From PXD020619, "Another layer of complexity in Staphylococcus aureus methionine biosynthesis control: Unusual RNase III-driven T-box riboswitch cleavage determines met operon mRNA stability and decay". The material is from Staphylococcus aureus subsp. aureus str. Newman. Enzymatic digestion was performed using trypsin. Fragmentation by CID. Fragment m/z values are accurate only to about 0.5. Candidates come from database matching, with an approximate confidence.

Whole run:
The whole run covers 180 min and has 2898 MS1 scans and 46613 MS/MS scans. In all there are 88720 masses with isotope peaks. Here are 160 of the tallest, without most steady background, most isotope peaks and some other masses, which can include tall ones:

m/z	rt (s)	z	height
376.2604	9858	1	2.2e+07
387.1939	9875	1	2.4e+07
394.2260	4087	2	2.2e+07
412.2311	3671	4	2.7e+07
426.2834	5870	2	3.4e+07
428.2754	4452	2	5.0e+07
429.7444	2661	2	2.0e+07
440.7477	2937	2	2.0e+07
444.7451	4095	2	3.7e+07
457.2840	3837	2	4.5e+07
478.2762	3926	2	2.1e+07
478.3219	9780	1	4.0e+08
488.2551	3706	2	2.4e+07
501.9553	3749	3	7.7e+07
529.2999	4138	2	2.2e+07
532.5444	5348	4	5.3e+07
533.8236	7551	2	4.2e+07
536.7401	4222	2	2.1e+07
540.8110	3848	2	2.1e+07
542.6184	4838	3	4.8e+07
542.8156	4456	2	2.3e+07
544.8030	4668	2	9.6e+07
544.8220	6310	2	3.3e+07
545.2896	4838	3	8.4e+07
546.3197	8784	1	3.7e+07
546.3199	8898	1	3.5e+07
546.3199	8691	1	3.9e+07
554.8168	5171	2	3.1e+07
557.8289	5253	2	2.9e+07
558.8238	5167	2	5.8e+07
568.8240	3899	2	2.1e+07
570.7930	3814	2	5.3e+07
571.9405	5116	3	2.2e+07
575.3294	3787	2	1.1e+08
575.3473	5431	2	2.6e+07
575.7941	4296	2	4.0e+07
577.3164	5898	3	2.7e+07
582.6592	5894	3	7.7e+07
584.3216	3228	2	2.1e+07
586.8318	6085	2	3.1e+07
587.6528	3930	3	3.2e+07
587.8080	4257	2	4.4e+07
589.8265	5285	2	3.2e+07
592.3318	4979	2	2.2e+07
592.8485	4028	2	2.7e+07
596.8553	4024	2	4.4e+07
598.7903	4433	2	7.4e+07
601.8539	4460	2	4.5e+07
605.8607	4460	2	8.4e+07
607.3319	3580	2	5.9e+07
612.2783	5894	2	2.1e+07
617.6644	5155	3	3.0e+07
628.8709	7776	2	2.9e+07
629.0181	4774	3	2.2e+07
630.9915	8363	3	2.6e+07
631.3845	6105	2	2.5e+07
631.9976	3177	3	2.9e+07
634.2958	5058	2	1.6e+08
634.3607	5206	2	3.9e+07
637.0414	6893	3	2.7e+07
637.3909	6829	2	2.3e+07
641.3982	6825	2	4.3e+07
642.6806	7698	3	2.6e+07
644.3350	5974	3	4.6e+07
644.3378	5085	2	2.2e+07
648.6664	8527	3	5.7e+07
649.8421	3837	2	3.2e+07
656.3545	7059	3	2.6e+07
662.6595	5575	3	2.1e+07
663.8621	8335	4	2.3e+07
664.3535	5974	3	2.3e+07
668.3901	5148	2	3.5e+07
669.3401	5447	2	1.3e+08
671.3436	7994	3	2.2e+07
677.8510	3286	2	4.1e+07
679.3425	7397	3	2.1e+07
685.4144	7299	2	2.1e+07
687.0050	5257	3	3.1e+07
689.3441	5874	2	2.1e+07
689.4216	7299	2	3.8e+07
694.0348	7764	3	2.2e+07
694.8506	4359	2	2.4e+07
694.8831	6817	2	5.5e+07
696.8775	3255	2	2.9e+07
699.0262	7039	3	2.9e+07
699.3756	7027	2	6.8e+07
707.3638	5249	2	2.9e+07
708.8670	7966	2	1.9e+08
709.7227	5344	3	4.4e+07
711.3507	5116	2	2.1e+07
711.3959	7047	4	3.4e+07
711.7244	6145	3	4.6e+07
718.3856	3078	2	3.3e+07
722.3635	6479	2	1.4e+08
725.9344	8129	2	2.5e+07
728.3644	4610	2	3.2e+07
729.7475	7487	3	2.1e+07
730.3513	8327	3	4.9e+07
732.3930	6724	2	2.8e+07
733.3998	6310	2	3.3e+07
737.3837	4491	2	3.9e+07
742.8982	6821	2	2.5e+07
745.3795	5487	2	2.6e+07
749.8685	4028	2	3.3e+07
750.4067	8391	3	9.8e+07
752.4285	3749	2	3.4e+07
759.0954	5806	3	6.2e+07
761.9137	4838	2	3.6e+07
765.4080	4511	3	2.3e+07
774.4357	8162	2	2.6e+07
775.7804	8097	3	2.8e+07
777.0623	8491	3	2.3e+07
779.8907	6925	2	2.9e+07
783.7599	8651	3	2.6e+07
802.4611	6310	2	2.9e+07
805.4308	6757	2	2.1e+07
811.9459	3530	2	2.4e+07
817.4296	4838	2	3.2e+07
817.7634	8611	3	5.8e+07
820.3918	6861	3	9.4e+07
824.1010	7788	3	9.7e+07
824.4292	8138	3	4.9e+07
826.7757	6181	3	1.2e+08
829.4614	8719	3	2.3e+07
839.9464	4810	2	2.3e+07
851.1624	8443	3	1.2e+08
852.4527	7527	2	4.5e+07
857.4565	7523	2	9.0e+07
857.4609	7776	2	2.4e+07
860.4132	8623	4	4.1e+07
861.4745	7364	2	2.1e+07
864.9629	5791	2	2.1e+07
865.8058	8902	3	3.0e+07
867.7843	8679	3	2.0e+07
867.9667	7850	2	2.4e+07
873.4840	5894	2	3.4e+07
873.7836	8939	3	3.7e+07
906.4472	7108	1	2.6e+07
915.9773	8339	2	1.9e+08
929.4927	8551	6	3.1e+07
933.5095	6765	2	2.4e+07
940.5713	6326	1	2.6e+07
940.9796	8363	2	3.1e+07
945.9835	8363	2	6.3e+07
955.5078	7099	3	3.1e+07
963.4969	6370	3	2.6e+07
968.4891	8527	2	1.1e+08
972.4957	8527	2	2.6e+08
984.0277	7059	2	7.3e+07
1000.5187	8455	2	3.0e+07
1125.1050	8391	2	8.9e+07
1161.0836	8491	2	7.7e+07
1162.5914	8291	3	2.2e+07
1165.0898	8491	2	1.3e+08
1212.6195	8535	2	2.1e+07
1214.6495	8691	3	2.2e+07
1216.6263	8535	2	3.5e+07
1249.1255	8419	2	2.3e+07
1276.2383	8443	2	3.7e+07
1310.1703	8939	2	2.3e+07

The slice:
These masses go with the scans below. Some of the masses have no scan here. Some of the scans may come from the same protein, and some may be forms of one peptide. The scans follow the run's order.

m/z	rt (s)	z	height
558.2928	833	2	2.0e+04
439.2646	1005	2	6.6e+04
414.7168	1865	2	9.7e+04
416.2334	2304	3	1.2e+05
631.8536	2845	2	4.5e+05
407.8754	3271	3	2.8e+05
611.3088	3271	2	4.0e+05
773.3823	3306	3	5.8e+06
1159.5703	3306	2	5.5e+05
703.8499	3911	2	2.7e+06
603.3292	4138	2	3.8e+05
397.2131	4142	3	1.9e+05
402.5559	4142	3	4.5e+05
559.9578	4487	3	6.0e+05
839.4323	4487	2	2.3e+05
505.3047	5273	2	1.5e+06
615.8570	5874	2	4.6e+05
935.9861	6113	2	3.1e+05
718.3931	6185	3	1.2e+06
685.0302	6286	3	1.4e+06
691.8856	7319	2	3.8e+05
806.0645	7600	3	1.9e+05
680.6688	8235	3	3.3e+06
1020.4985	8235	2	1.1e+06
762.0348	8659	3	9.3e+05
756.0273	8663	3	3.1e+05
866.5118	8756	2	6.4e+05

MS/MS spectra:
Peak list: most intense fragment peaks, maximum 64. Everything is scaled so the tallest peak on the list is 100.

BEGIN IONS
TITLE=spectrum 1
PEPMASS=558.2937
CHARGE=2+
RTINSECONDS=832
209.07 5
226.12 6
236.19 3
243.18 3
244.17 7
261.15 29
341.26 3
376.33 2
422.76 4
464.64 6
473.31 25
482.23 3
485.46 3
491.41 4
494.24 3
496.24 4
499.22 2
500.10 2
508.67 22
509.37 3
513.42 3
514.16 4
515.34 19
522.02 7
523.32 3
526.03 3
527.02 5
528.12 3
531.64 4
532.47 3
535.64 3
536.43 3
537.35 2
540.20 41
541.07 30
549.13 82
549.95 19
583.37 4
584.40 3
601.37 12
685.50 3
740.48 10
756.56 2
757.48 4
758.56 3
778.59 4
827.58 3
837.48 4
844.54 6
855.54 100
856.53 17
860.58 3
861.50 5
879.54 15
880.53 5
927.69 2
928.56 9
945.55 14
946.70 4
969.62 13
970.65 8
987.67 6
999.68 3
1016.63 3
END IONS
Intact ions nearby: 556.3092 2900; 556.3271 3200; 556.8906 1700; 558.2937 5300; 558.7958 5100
Peak annotations: y2 261.15 | y3 376.33 | y5 601.37 | y6 757.48 | y7 844.54 | y7++ 422.76 | y8 945.55 | y8++ 473.31 | y9 1016.63 | y9++ 508.67 | b5 515.34 | b7 740.48 | b8 855.54 | b9 969.62 | y2-H2O 243.18 | y5-H2O 583.37 | y8-NH3 928.56 | b4-H2O 341.26 | b8-H2O 837.48 | p-H2O++ 549.13 | b8 isotope 856.53 | y8 isotope 946.70 | b9 isotope 970.65
Candidates:
1. VATSRPQDNK, probability 99%

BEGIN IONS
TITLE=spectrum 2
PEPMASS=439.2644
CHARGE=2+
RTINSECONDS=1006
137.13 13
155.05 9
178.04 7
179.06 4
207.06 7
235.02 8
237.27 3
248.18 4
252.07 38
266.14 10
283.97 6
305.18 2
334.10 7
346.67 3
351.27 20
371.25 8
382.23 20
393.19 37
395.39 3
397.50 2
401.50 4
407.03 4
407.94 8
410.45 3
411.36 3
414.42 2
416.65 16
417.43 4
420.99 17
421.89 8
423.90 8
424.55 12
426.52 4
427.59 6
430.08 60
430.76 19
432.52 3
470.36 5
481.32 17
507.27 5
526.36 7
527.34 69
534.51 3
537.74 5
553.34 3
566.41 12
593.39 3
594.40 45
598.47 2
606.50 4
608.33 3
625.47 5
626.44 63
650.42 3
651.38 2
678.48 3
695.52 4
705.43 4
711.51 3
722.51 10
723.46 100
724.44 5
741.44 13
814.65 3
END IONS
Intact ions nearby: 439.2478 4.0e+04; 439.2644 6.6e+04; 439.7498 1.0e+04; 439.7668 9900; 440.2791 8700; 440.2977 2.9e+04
Peak annotations: y1 155.05 | y5 598.47 | y6 711.51 | b4 481.32 | b5 594.40 | b6 723.46 | y1-H2O 137.13 | y2-H2O 266.14 | b6-H2O 705.43 | a2 252.07 | a5 566.41 | p-H2O++ 430.08 | b6 isotope 724.44
Candidates:
1. R[Label:13C(6)15N(4)]ISNLEK[Label:13C(6)15N(2)], probability 98%

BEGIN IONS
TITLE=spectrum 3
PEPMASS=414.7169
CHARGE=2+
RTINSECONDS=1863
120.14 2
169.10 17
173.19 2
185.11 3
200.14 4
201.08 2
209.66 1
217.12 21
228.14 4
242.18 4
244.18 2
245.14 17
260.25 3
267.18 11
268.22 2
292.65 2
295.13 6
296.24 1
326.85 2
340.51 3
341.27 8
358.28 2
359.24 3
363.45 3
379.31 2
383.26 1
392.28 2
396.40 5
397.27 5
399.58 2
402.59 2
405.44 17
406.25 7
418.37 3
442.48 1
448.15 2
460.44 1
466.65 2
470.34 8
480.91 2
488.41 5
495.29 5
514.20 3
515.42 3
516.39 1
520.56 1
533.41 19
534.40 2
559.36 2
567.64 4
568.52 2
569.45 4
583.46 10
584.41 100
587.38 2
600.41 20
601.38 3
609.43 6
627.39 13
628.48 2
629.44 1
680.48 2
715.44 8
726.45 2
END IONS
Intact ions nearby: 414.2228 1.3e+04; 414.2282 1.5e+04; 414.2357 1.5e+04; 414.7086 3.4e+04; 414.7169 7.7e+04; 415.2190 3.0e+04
Peak annotations: y1 185.11 | y2 242.18 | y5 584.41 | y6 715.44 | y6++ 358.28 | b2 245.14 | b3 359.24 | b4 488.41 | b5 587.38 | b6-NH3 627.39 | a2 217.12 | y3 or b3-H2O 341.27 | b6-NH3 isotope 628.48
Candidates:
1. LMNEVGR[Label:13C(6)15N(4)], probability 99%

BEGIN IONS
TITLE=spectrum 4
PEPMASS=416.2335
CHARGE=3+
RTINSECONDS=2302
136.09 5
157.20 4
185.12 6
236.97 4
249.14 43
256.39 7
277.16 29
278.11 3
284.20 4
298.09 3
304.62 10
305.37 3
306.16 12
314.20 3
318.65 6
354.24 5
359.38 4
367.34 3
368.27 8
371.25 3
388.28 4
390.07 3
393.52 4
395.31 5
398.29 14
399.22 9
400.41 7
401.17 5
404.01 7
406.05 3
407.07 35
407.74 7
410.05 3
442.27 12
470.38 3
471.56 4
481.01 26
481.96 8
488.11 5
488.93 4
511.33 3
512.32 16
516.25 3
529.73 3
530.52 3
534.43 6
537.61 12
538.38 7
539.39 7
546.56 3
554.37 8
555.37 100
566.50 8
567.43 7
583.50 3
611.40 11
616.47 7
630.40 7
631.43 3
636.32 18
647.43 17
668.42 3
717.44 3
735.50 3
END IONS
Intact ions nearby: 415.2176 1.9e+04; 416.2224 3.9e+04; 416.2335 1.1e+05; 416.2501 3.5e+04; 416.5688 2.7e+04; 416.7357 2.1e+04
Peak annotations: y2 284.20 | y3 399.22 | y4 512.32 | y5 611.40 | y5++ 306.16 | b6 636.32 | b7 735.50 | b7++ 368.27 | b7-H2O 717.44
Candidates:
1. VK[Label:13C(6)15N(2)]EDGVVIDEK[Label:13C(6)15N(2)], probability 99%

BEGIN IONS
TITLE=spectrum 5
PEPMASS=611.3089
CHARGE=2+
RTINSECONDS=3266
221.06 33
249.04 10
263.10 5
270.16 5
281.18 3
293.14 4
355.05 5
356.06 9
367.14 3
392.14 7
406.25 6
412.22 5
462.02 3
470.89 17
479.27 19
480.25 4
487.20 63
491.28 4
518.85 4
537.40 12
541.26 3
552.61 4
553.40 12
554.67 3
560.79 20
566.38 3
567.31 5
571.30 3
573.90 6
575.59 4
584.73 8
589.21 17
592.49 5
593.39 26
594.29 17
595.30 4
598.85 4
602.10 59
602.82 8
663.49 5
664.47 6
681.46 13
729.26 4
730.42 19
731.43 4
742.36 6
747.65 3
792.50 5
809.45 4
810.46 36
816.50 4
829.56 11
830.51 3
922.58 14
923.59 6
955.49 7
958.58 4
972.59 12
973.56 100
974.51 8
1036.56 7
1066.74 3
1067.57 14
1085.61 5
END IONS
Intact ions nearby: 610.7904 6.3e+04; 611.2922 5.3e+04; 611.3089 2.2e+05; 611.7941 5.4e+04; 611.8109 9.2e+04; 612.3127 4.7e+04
Peak annotations: y2 270.16 | y3 406.25 | y4 553.40 | y5 681.46 | y6 810.46 | y7 973.56 | y7++ 487.20 | y8++ 560.79 | b2 249.04 | b3 412.22 | b4 541.26 | b6 816.50 | b8 1067.57 | y5-H2O 663.49 | y5-NH3 664.47 | y6-H2O 792.50 | y7-H2O 955.49 | a2 221.06 | p-H2O++ 602.10 | y7 isotope 974.51
Candidates:
1. TFYEQFK[Label:13C(6)15N(2)]DK[Label:13C(6)15N(2)], probability 99%

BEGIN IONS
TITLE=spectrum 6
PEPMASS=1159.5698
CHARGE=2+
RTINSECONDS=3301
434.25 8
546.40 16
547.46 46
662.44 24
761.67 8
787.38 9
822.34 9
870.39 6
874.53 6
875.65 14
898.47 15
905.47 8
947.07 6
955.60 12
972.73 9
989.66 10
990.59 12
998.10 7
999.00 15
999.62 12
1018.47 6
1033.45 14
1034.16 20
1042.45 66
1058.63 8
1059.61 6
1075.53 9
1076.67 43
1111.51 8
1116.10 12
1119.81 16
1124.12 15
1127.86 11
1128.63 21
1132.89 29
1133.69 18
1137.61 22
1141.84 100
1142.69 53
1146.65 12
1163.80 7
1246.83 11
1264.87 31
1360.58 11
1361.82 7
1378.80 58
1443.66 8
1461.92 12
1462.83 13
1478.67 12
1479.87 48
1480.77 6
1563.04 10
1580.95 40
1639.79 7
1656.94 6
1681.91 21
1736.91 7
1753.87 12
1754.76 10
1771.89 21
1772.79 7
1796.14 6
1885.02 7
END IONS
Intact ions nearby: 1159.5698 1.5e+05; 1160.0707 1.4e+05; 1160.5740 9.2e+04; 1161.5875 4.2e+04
Peak annotations: y3 434.25 | y4 547.46 | y5 662.44 | y6 761.67 | y7 875.65 | y8 989.66 | y9 1076.67 | y10 1163.80 | y11 1264.87 | y12 1378.80 | y13 1479.87 | y14 1580.95 | y15 1681.91 | y16 1796.14 | y16++ 898.47 | y17++ 955.60 | y18++ 999.00 | y19++ 1042.45 | y20++ 1116.10 | b14 1443.66 | b16 1656.94 | b17 1771.89 | b18 1885.02 | y9-H2O 1058.63 | y10-NH3 1146.65 | y11-H2O 1246.83 | y13-H2O 1461.92 | y13-NH3 1462.83 | b8-NH3 822.34 | b11-H2O 1137.61 | b16-NH3 1639.79 | b17-H2O 1753.87 | y13 isotope 1480.77 | b17 isotope 1772.79
Candidates:
1. SFSSNNTTTNTSSNNVDILK[Label:13C(6)15N(2)]R[Label:13C(6)15N(4)], probability 99%

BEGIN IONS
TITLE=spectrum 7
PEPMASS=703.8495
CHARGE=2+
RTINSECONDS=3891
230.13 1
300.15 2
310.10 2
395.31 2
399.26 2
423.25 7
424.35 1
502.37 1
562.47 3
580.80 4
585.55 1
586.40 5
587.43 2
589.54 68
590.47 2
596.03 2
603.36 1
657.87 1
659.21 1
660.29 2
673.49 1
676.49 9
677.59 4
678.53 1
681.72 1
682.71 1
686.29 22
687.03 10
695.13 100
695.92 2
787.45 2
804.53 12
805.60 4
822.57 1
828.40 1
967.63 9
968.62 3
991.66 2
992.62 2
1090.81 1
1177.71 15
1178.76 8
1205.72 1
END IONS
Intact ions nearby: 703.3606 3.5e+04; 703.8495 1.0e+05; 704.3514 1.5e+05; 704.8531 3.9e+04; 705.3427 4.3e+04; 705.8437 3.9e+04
Peak annotations: y4 562.47 | y5 676.49 | y6 804.53 | y7 967.63 | y9 1177.71 | y9++ 589.54 | y6-NH3 787.45 | b4-NH3 423.25 | b5-NH3 586.40 | p-H2O++ 695.13 | b4-NH3 isotope 424.35 | b5-NH3 isotope 587.43 | y5 isotope 677.59 | y6 isotope 805.60 | y7 isotope 968.62 | y9 isotope 1178.76
Candidates:
1. QTPLYQNYVDR[Label:13C(6)15N(4)], probability 99%

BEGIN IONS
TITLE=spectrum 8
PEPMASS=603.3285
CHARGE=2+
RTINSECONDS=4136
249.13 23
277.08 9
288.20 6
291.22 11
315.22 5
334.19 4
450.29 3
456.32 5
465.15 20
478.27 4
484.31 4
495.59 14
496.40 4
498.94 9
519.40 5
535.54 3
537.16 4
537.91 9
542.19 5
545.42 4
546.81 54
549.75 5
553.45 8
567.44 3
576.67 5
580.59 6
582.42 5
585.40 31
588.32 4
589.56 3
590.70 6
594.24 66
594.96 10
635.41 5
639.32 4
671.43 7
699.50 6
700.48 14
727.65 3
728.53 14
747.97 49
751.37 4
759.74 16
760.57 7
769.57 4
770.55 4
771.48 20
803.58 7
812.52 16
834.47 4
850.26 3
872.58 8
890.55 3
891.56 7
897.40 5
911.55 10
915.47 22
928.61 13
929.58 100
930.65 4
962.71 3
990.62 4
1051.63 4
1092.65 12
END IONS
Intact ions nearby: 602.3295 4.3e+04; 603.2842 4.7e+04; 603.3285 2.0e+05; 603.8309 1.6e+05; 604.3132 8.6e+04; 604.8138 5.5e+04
Peak annotations: y2 291.22 | y4 553.45 | y5 700.48 | y6 771.48 | y7 872.58 | y8 929.58 | y9 1092.65 | y9++ 546.81 | b2 277.08 | b3 334.19 | b8 915.47 | b9 1051.63 | y8-H2O 911.55 | y9-H2O++ 537.91 | b6-H2O 635.41 | b8-H2O 897.40 | a2 249.13 | p-H2O++ 594.24 | y8 isotope 930.65
Candidates:
1. IYGTAFFDK[Label:13C(6)15N(2)]K[Label:13C(6)15N(2)], probability 99%

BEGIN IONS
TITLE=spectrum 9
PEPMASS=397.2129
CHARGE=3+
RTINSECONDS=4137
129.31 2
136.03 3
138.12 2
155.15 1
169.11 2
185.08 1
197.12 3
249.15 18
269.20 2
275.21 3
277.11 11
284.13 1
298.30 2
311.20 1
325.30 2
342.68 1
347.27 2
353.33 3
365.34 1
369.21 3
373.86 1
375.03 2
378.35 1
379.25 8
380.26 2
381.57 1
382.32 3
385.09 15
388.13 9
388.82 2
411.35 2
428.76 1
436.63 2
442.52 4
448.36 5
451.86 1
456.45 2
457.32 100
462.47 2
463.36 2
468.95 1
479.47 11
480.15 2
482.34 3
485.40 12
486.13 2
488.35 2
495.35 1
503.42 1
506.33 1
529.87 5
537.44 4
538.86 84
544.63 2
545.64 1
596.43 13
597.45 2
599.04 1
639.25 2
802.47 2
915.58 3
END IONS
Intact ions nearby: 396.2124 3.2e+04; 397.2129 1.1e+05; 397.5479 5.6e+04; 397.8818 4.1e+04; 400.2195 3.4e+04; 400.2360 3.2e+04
Against scan 8, this peptide measures about 16.03 Da lighter. Recurring here: that scan's b2 and b8. Shifted by that mass, divided by the ion's charge: that scan's y2 to 275.21, y4 to 537.44, y9++ to 538.86.
Peak annotations: y2 275.21 | y4 537.44 | y8++ 457.32 | y9++ 538.86 | b2 277.11 | b8 915.58 | y6-H2O++ 369.21 | y8-H2O++ 448.36 | y9-H2O++ 529.87 | a2 249.15 | imm. Y 136.03
Candidates:
1. IYGTAFFDKK, probability 99%

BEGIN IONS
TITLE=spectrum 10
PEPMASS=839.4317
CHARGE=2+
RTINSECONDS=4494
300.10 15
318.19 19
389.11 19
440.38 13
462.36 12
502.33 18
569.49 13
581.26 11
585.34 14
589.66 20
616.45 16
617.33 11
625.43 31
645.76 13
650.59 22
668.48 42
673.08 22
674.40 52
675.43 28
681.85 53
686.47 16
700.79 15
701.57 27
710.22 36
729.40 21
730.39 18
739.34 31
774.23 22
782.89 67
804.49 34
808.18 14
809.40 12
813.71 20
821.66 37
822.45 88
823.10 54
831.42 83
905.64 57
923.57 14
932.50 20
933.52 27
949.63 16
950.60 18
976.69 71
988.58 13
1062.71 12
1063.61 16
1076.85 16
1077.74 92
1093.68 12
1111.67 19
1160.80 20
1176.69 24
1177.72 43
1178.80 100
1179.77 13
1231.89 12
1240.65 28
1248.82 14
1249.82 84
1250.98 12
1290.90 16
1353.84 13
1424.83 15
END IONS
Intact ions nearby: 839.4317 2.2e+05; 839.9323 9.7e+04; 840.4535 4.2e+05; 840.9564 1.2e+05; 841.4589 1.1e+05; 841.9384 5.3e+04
Peak annotations: y4 462.36 | y6 674.40 | y7 821.66 | y8 949.63 | y9 1062.71 | y10 1176.69 | y13++ 774.23 | b3 389.11 | b4 502.33 | b5 616.45 | b6 729.40 | y8-NH3 932.50 | y6 isotope 675.43
Candidates:
1. MEQINIQFPDGNK[Label:13C(6)15N(2)]K[Label:13C(6)15N(2)], probability 85%

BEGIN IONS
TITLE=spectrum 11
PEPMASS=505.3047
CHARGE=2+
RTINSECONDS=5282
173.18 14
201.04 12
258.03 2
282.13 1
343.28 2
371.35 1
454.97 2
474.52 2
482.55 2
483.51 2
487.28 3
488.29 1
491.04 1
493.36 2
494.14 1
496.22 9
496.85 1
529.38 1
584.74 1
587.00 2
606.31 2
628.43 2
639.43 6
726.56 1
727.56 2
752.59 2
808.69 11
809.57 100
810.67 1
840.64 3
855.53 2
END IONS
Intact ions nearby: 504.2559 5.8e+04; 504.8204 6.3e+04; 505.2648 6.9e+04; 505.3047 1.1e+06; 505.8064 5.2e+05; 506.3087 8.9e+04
Peak annotations: y5 639.43 | y7 809.57 | y8++ 454.97 | b2 201.04 | b5-H2O 482.55 | a2 173.18 | a4 343.28 | p-H2O++ 496.22 | y7 isotope 810.67
Candidates:
1. TVGLELLEK[Label:13C(6)15N(2)], probability 99%

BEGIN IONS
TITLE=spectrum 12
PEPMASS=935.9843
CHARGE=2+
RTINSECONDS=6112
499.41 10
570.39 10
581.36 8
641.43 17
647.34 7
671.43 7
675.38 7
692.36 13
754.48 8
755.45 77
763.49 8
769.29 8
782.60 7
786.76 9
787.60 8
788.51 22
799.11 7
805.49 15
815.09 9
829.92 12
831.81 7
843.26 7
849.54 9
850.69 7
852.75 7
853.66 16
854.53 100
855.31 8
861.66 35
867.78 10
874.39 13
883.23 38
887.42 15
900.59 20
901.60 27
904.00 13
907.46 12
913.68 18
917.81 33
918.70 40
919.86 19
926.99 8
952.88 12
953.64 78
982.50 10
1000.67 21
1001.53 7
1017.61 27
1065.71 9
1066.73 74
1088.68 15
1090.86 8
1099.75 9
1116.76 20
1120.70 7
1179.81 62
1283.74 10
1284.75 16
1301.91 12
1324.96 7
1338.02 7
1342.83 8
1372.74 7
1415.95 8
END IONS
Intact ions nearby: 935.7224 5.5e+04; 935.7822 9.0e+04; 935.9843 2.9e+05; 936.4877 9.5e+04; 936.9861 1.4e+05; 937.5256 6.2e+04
Peak annotations: y4 499.41 | y5 570.39 | y6 641.43 | y7 755.45 | y8 854.53 | y9 953.64 | y10 1066.73 | y11 1179.81 | y12 1342.83 | y14++ 786.76 | b6 692.36 | b7 805.49 | b8 918.70 | b9 1017.61 | b10 1116.76 | b12 1301.91 | b13 1372.74 | y12-H2O 1324.96 | b6-NH3 675.38 | b7-NH3 788.51 | b8-H2O 900.59 | b8-NH3 901.60 | b9-NH3 1000.67 | b10-NH3 1099.75 | b12-H2O 1283.74 | b12-NH3 1284.75 | a10 1088.68 | p-H2O++ 926.99 | b8 isotope 919.86 | b9-NH3 isotope 1001.53
Candidates:
1. LADDNYLLVVNAANTEK[Label:13C(6)15N(2)], probability 99%

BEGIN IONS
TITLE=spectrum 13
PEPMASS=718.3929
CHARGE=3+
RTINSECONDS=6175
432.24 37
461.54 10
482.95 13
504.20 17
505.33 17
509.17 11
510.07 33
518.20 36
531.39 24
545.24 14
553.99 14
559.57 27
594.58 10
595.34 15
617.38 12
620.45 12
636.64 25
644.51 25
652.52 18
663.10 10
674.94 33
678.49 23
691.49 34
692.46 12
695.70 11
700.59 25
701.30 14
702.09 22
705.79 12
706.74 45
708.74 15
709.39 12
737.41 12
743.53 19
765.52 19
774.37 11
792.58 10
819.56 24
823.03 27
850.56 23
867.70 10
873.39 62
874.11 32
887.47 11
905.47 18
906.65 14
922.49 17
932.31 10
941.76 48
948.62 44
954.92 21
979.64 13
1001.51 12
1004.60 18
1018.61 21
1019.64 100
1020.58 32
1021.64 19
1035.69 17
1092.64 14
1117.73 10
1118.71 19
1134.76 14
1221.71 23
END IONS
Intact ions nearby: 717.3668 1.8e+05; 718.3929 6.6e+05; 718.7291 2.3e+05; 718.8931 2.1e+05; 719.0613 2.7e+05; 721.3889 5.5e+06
Peak annotations: no ion series assigned
Candidates: unidentified

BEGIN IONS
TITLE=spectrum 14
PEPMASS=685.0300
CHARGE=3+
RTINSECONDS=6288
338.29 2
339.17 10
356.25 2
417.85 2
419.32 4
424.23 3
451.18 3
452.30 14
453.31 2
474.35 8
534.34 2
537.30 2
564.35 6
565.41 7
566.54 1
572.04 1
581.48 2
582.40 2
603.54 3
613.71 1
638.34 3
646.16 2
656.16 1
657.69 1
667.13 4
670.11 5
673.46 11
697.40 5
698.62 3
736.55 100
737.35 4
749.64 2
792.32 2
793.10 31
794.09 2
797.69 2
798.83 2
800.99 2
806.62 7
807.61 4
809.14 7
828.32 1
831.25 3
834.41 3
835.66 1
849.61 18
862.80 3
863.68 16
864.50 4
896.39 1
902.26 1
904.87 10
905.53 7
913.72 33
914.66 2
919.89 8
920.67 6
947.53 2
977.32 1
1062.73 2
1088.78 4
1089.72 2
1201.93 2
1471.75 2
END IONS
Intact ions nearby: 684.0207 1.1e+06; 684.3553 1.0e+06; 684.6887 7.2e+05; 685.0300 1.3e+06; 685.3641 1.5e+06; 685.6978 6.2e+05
Peak annotations: y3 419.32 | y4 534.34 | y5 697.40 | y6 834.41 | y6++ 417.85 | y7++ 474.35 | y10++ 638.34 | y12 1471.75 | y12++ 736.55 | y13++ 793.10 | y14++ 849.61 | y15++ 913.72 | b3 356.25 | b5 582.40 | b3-H2O 338.29 | b3-NH3 339.17 | b4-H2O 451.18 | b4-NH3 452.30 | b5-H2O 564.35 | b5-NH3 565.41 | y15-H2O++ or y15-NH3++ 904.87 | b4-NH3 isotope 453.31 | b5-NH3 isotope 566.54
Candidates:
1. QVQIIPVNVDLHYDYAR[Label:13C(6)15N(4)], probability 99%

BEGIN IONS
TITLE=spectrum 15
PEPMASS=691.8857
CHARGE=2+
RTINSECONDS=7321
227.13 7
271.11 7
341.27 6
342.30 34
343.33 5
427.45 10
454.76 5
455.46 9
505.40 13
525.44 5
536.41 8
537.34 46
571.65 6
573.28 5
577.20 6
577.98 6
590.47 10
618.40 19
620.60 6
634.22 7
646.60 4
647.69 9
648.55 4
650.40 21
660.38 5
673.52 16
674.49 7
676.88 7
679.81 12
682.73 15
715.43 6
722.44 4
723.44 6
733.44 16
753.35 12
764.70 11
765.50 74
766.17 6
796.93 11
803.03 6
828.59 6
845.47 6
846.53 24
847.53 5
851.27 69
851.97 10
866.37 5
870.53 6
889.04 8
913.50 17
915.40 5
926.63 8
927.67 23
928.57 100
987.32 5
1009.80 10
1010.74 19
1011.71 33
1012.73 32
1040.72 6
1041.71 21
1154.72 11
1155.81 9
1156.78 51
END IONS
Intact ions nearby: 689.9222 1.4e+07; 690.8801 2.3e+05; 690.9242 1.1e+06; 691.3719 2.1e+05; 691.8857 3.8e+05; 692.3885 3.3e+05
Peak annotations: y5 537.34 | y6 650.40 | y7 765.50 | y8 928.57 | y9 1041.71 | y10 1156.78 | b2 227.13 | b3 342.30 | b4 455.46 | b5 618.40 | b6 733.44 | b7 846.53 | b6-H2O 715.43 | b7-H2O 828.59 | b9-H2O 1040.72 | a4 427.45 | a5 590.47 | b7 isotope 847.53
Candidates:
1. LLDLYDIPDVAK[Label:13C(6)15N(2)], probability 99%

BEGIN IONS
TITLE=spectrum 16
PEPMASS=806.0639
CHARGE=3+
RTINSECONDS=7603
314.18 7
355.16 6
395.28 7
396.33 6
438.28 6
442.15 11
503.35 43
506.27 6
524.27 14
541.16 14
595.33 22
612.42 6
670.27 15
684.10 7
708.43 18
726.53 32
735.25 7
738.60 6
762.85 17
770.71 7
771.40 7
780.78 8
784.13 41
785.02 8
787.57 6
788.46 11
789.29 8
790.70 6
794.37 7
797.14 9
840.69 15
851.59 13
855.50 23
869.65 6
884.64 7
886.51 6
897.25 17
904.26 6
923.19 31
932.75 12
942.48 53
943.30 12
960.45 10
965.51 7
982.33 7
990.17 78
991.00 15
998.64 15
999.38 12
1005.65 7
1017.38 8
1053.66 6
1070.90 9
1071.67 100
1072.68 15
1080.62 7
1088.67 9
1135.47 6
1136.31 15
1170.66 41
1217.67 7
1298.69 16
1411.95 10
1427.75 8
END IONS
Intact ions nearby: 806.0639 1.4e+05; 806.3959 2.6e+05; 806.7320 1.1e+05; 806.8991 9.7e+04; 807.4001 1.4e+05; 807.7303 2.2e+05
Peak annotations: y3 438.28 | y8 965.51 | y9 1080.62 | y9++ 541.16 | y12 1411.95 | y16++ 942.48 | b8 1005.65 | b8++ 503.35 | b10++ 612.42 | b12++ 726.53 | b13++ 784.13 | b14++ 840.69 | b15++ 897.25 | b16++ 932.75 | b17++ 990.17 | b18++ 1071.67 | b19++ 1135.47
Candidates:
1. GYRREEVDAFLDDIIADYQK, probability 99%

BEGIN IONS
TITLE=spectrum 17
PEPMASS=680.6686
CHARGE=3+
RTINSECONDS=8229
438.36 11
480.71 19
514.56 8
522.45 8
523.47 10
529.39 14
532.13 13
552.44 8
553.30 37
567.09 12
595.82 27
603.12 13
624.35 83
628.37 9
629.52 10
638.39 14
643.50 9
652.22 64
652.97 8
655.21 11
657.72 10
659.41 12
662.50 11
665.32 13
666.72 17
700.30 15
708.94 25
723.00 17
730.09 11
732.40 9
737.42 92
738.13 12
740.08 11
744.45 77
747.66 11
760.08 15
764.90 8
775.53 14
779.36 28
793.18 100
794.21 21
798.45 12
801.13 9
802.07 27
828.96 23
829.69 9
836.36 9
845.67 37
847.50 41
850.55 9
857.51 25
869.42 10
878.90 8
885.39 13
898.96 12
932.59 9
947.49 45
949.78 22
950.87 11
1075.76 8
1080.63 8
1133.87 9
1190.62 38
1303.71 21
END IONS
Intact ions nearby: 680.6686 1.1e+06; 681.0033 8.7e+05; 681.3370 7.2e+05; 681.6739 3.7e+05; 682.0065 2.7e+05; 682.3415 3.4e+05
Relative to scan 16, the neutral mass is about 376.19 Da lighter. The peaks in common include that scan's y3 and y9. Shifted by that mass, divided by the ion's charge: that scan's b13++ to 595.82 (b10++ here), b14++ to 652.22 (b11++ here), b15++ to 708.94 (b12++ here), b16++ to 744.45 (b13++ here), b17++ to 802.07 (b14++ here).
Peak annotations: y3 438.36 | y4 553.30 | y5 624.35 | y6 737.42 | y7 850.55 | y9 1080.63 | b6 700.30 | b7 847.50 | b8++ 480.71 | b10 1190.62 | b10++ 595.82 | b11 1303.71 | b11++ 652.22 | b12++ 708.94 | b13++ 744.45 | b14++ 802.07 | b16++ 947.49 | b9-H2O++ 529.39 | b11-H2O++ 643.50 | b14-H2O++ 793.18
Candidates:
1. REEVDAFLDDIIADYQK, probability 99%

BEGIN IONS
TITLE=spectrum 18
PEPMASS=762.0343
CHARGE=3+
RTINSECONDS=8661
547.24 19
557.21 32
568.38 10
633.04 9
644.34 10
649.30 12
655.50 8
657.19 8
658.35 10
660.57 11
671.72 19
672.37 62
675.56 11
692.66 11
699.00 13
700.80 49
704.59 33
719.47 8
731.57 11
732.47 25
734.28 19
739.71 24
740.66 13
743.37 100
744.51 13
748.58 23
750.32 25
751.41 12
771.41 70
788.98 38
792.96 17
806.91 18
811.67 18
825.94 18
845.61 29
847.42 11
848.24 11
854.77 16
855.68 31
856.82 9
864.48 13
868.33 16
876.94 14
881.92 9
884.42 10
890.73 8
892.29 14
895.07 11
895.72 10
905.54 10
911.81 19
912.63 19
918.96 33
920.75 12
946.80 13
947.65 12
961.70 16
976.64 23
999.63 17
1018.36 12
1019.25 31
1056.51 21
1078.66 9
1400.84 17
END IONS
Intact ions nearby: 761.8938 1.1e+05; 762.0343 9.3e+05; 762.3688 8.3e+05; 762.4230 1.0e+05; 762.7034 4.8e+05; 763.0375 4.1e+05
Peak annotations: y4 557.21 | y5 672.37 | y6 771.41 | y7 884.42 | y8 999.63 | y9++ 568.38 | y11++ 675.56 | y12++ 732.47 | y13++ 788.98 | y14++ 845.61 | y15++ 918.96 | y16++ 976.64 | y17++ 1056.51 | y18+++ 743.37 | b12 1400.84 | b12++ 700.80 | b14++ 806.91 | b15++ 864.48 | b13-H2O++ 748.58 | b15-H2O++ 855.68
Candidates:
1. GDC[Carbamidomethyl]DFLLNTLK[Label:13C(6)15N(2)]DIVDENER[Label:13C(6)15N(4)], probability 99%

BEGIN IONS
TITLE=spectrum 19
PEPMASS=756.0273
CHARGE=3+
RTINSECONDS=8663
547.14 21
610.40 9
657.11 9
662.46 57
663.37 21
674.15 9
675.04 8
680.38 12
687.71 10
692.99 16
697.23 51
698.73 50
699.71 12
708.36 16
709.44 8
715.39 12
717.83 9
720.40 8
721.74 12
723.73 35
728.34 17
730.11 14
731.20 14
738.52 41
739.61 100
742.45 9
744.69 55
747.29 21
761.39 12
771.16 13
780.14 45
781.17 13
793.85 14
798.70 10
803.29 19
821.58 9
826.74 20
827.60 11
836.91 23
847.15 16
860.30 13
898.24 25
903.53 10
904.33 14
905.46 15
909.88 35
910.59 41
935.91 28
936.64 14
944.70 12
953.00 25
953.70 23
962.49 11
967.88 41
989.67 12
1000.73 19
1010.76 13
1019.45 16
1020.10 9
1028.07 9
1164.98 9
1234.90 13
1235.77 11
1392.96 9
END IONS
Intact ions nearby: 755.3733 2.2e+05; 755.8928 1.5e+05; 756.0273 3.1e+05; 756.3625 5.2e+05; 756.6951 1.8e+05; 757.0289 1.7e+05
Against scan 18, this peptide measures about 18.02 Da lighter. Moved by the same mass, divided by the ion's charge: that scan's y12++ to 723.73, y13++ to 780.14, y14++ to 836.91, y15++ to 909.88, y16++ to 967.88.
Peak annotations: y4 547.14 | y5 662.46 | y6 761.39 | y12++ 723.73 | y13++ 780.14 | y14++ 836.91 | y15++ 909.88 | y16++ 967.88 | y17+++ 698.73 | b6 708.36 | b12++ 697.23 | b7-H2O or b14++ 803.29 | y5 isotope 663.37 | b6 isotope 709.44
Candidates:
1. GDC[Carbamidomethyl]DFLLNTLKDIVDENER, probability 99%

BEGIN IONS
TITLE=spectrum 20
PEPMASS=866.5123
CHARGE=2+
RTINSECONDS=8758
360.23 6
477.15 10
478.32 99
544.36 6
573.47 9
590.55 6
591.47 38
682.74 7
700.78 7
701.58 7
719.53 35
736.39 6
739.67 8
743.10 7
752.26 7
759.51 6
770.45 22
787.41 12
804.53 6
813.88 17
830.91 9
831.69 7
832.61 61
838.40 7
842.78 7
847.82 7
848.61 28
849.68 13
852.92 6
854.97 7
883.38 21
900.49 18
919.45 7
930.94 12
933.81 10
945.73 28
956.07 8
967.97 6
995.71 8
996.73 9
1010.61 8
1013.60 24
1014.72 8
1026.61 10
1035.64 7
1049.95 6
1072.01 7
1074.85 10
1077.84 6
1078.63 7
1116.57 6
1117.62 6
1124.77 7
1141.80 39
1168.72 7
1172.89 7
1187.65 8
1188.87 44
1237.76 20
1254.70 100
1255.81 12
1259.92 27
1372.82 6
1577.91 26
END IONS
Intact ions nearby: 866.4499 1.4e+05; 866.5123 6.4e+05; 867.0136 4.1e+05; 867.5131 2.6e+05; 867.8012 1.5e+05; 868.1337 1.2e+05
Peak annotations: y4 478.32 | y5 591.47 | y6 719.53 | y7 832.61 | y8 945.73 | y9 1074.85 | y10 1188.87 | y11 1259.92 | y12 1372.82 | b3 360.23 | b5 544.36 | b7 787.41 | b8 900.49 | b9 1013.60 | b10 1141.80 | b11 1254.70 | b14 1577.91 | y5-H2O 573.47 | b7-NH3 770.45 | b8-NH3 883.38 | b9-H2O 995.71 | b11-NH3 1237.76 | a7 759.51 | b9 isotope 1014.72 | b11 isotope 1255.81
Candidates:
1. MLDIANEILQLPLLK[Label:13C(6)15N(2)], probability 99%

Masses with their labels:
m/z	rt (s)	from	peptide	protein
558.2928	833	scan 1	VATSRPQDNK	gpsB
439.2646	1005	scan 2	R[Label:13C(6)15N(4)]ISNLEK[Label:13C(6)15N(2)]	gpsB
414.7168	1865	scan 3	LMNEVGR[Label:13C(6)15N(4)]	xpt
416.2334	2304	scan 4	VK[Label:13C(6)15N(2)]EDGVVIDEK[Label:13C(6)15N(2)]	xpt
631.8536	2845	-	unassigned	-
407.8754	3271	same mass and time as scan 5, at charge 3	TFYEQFK[Label:13C(6)15N(2)]DK[Label:13C(6)15N(2)]	xpt
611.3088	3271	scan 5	TFYEQFK[Label:13C(6)15N(2)]DK[Label:13C(6)15N(2)]	xpt
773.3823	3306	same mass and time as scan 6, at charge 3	SFSSNNTTTNTSSNNVDILK[Label:13C(6)15N(2)]R[Label:13C(6)15N(4)]	gpsB
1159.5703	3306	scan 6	SFSSNNTTTNTSSNNVDILK[Label:13C(6)15N(2)]R[Label:13C(6)15N(4)]	gpsB
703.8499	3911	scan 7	QTPLYQNYVDR[Label:13C(6)15N(4)]	gcvT
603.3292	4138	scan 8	IYGTAFFDK[Label:13C(6)15N(2)]K[Label:13C(6)15N(2)]	thrS
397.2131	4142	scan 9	IYGTAFFDKK	thrS
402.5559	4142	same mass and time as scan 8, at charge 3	IYGTAFFDK[Label:13C(6)15N(2)]K[Label:13C(6)15N(2)]	thrS
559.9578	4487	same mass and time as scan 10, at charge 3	MEQINIQFPDGNK[Label:13C(6)15N(2)]K[Label:13C(6)15N(2)]	thrS
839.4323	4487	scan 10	MEQINIQFPDGNK[Label:13C(6)15N(2)]K[Label:13C(6)15N(2)]	thrS
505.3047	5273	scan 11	TVGLELLEK[Label:13C(6)15N(2)]	gcvT
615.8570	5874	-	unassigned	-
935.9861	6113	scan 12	LADDNYLLVVNAANTEK[Label:13C(6)15N(2)]	gcvT
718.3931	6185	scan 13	unassigned	-
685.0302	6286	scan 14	QVQIIPVNVDLHYDYAR[Label:13C(6)15N(4)]	thrS
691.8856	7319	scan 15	LLDLYDIPDVAK[Label:13C(6)15N(2)]	Uncharacterized protein (A0A0H3KGK7)
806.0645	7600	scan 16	GYRREEVDAFLDDIIADYQK	gpsB
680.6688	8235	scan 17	REEVDAFLDDIIADYQK	gpsB
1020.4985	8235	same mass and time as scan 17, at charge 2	REEVDAFLDDIIADYQK	gpsB
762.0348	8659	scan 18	GDC[Carbamidomethyl]DFLLNTLK[Label:13C(6)15N(2)]DIVDENER[Label:13C(6)15N(4)]	a variant or close relative of Phage protein (A0A0H3KDR8)
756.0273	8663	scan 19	GDC[Carbamidomethyl]DFLLNTLKDIVDENER	a variant or close relative of Phage protein (A0A0H3KDR8)
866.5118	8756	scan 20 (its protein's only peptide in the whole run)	MLDIANEILQLPLLK[Label:13C(6)15N(2)]	Uncharacterized protein (A0A0H3KBN3) (rests on one peptide)

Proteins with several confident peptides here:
- Scans 1, 2, 6, 16 and 17: 5 peptides of Cell cycle protein GpsB (gpsB, A6QGZ6). These scans cover residues 25-44 and 73-109 of its 114 residues.
- Scans 3, 4 and 5: 3 peptides of Xanthine phosphoribosyltransferase (xpt, A6QE68). These scans cover residues 8-18 and 34-49 of its 192 residues.
- Scans 7, 11 and 12: 3 peptides of Aminomethyltransferase (gcvT, A6QH81). These scans cover residues 7-17, 106-122 and 285-293 of its 363 residues.
- Scans 8, 9, 10 and 14: 3 peptides of Threonine--tRNA ligase (thrS, A6QHL6). These scans cover residues 1-14, 217-226 and 547-563 of its 645 residues.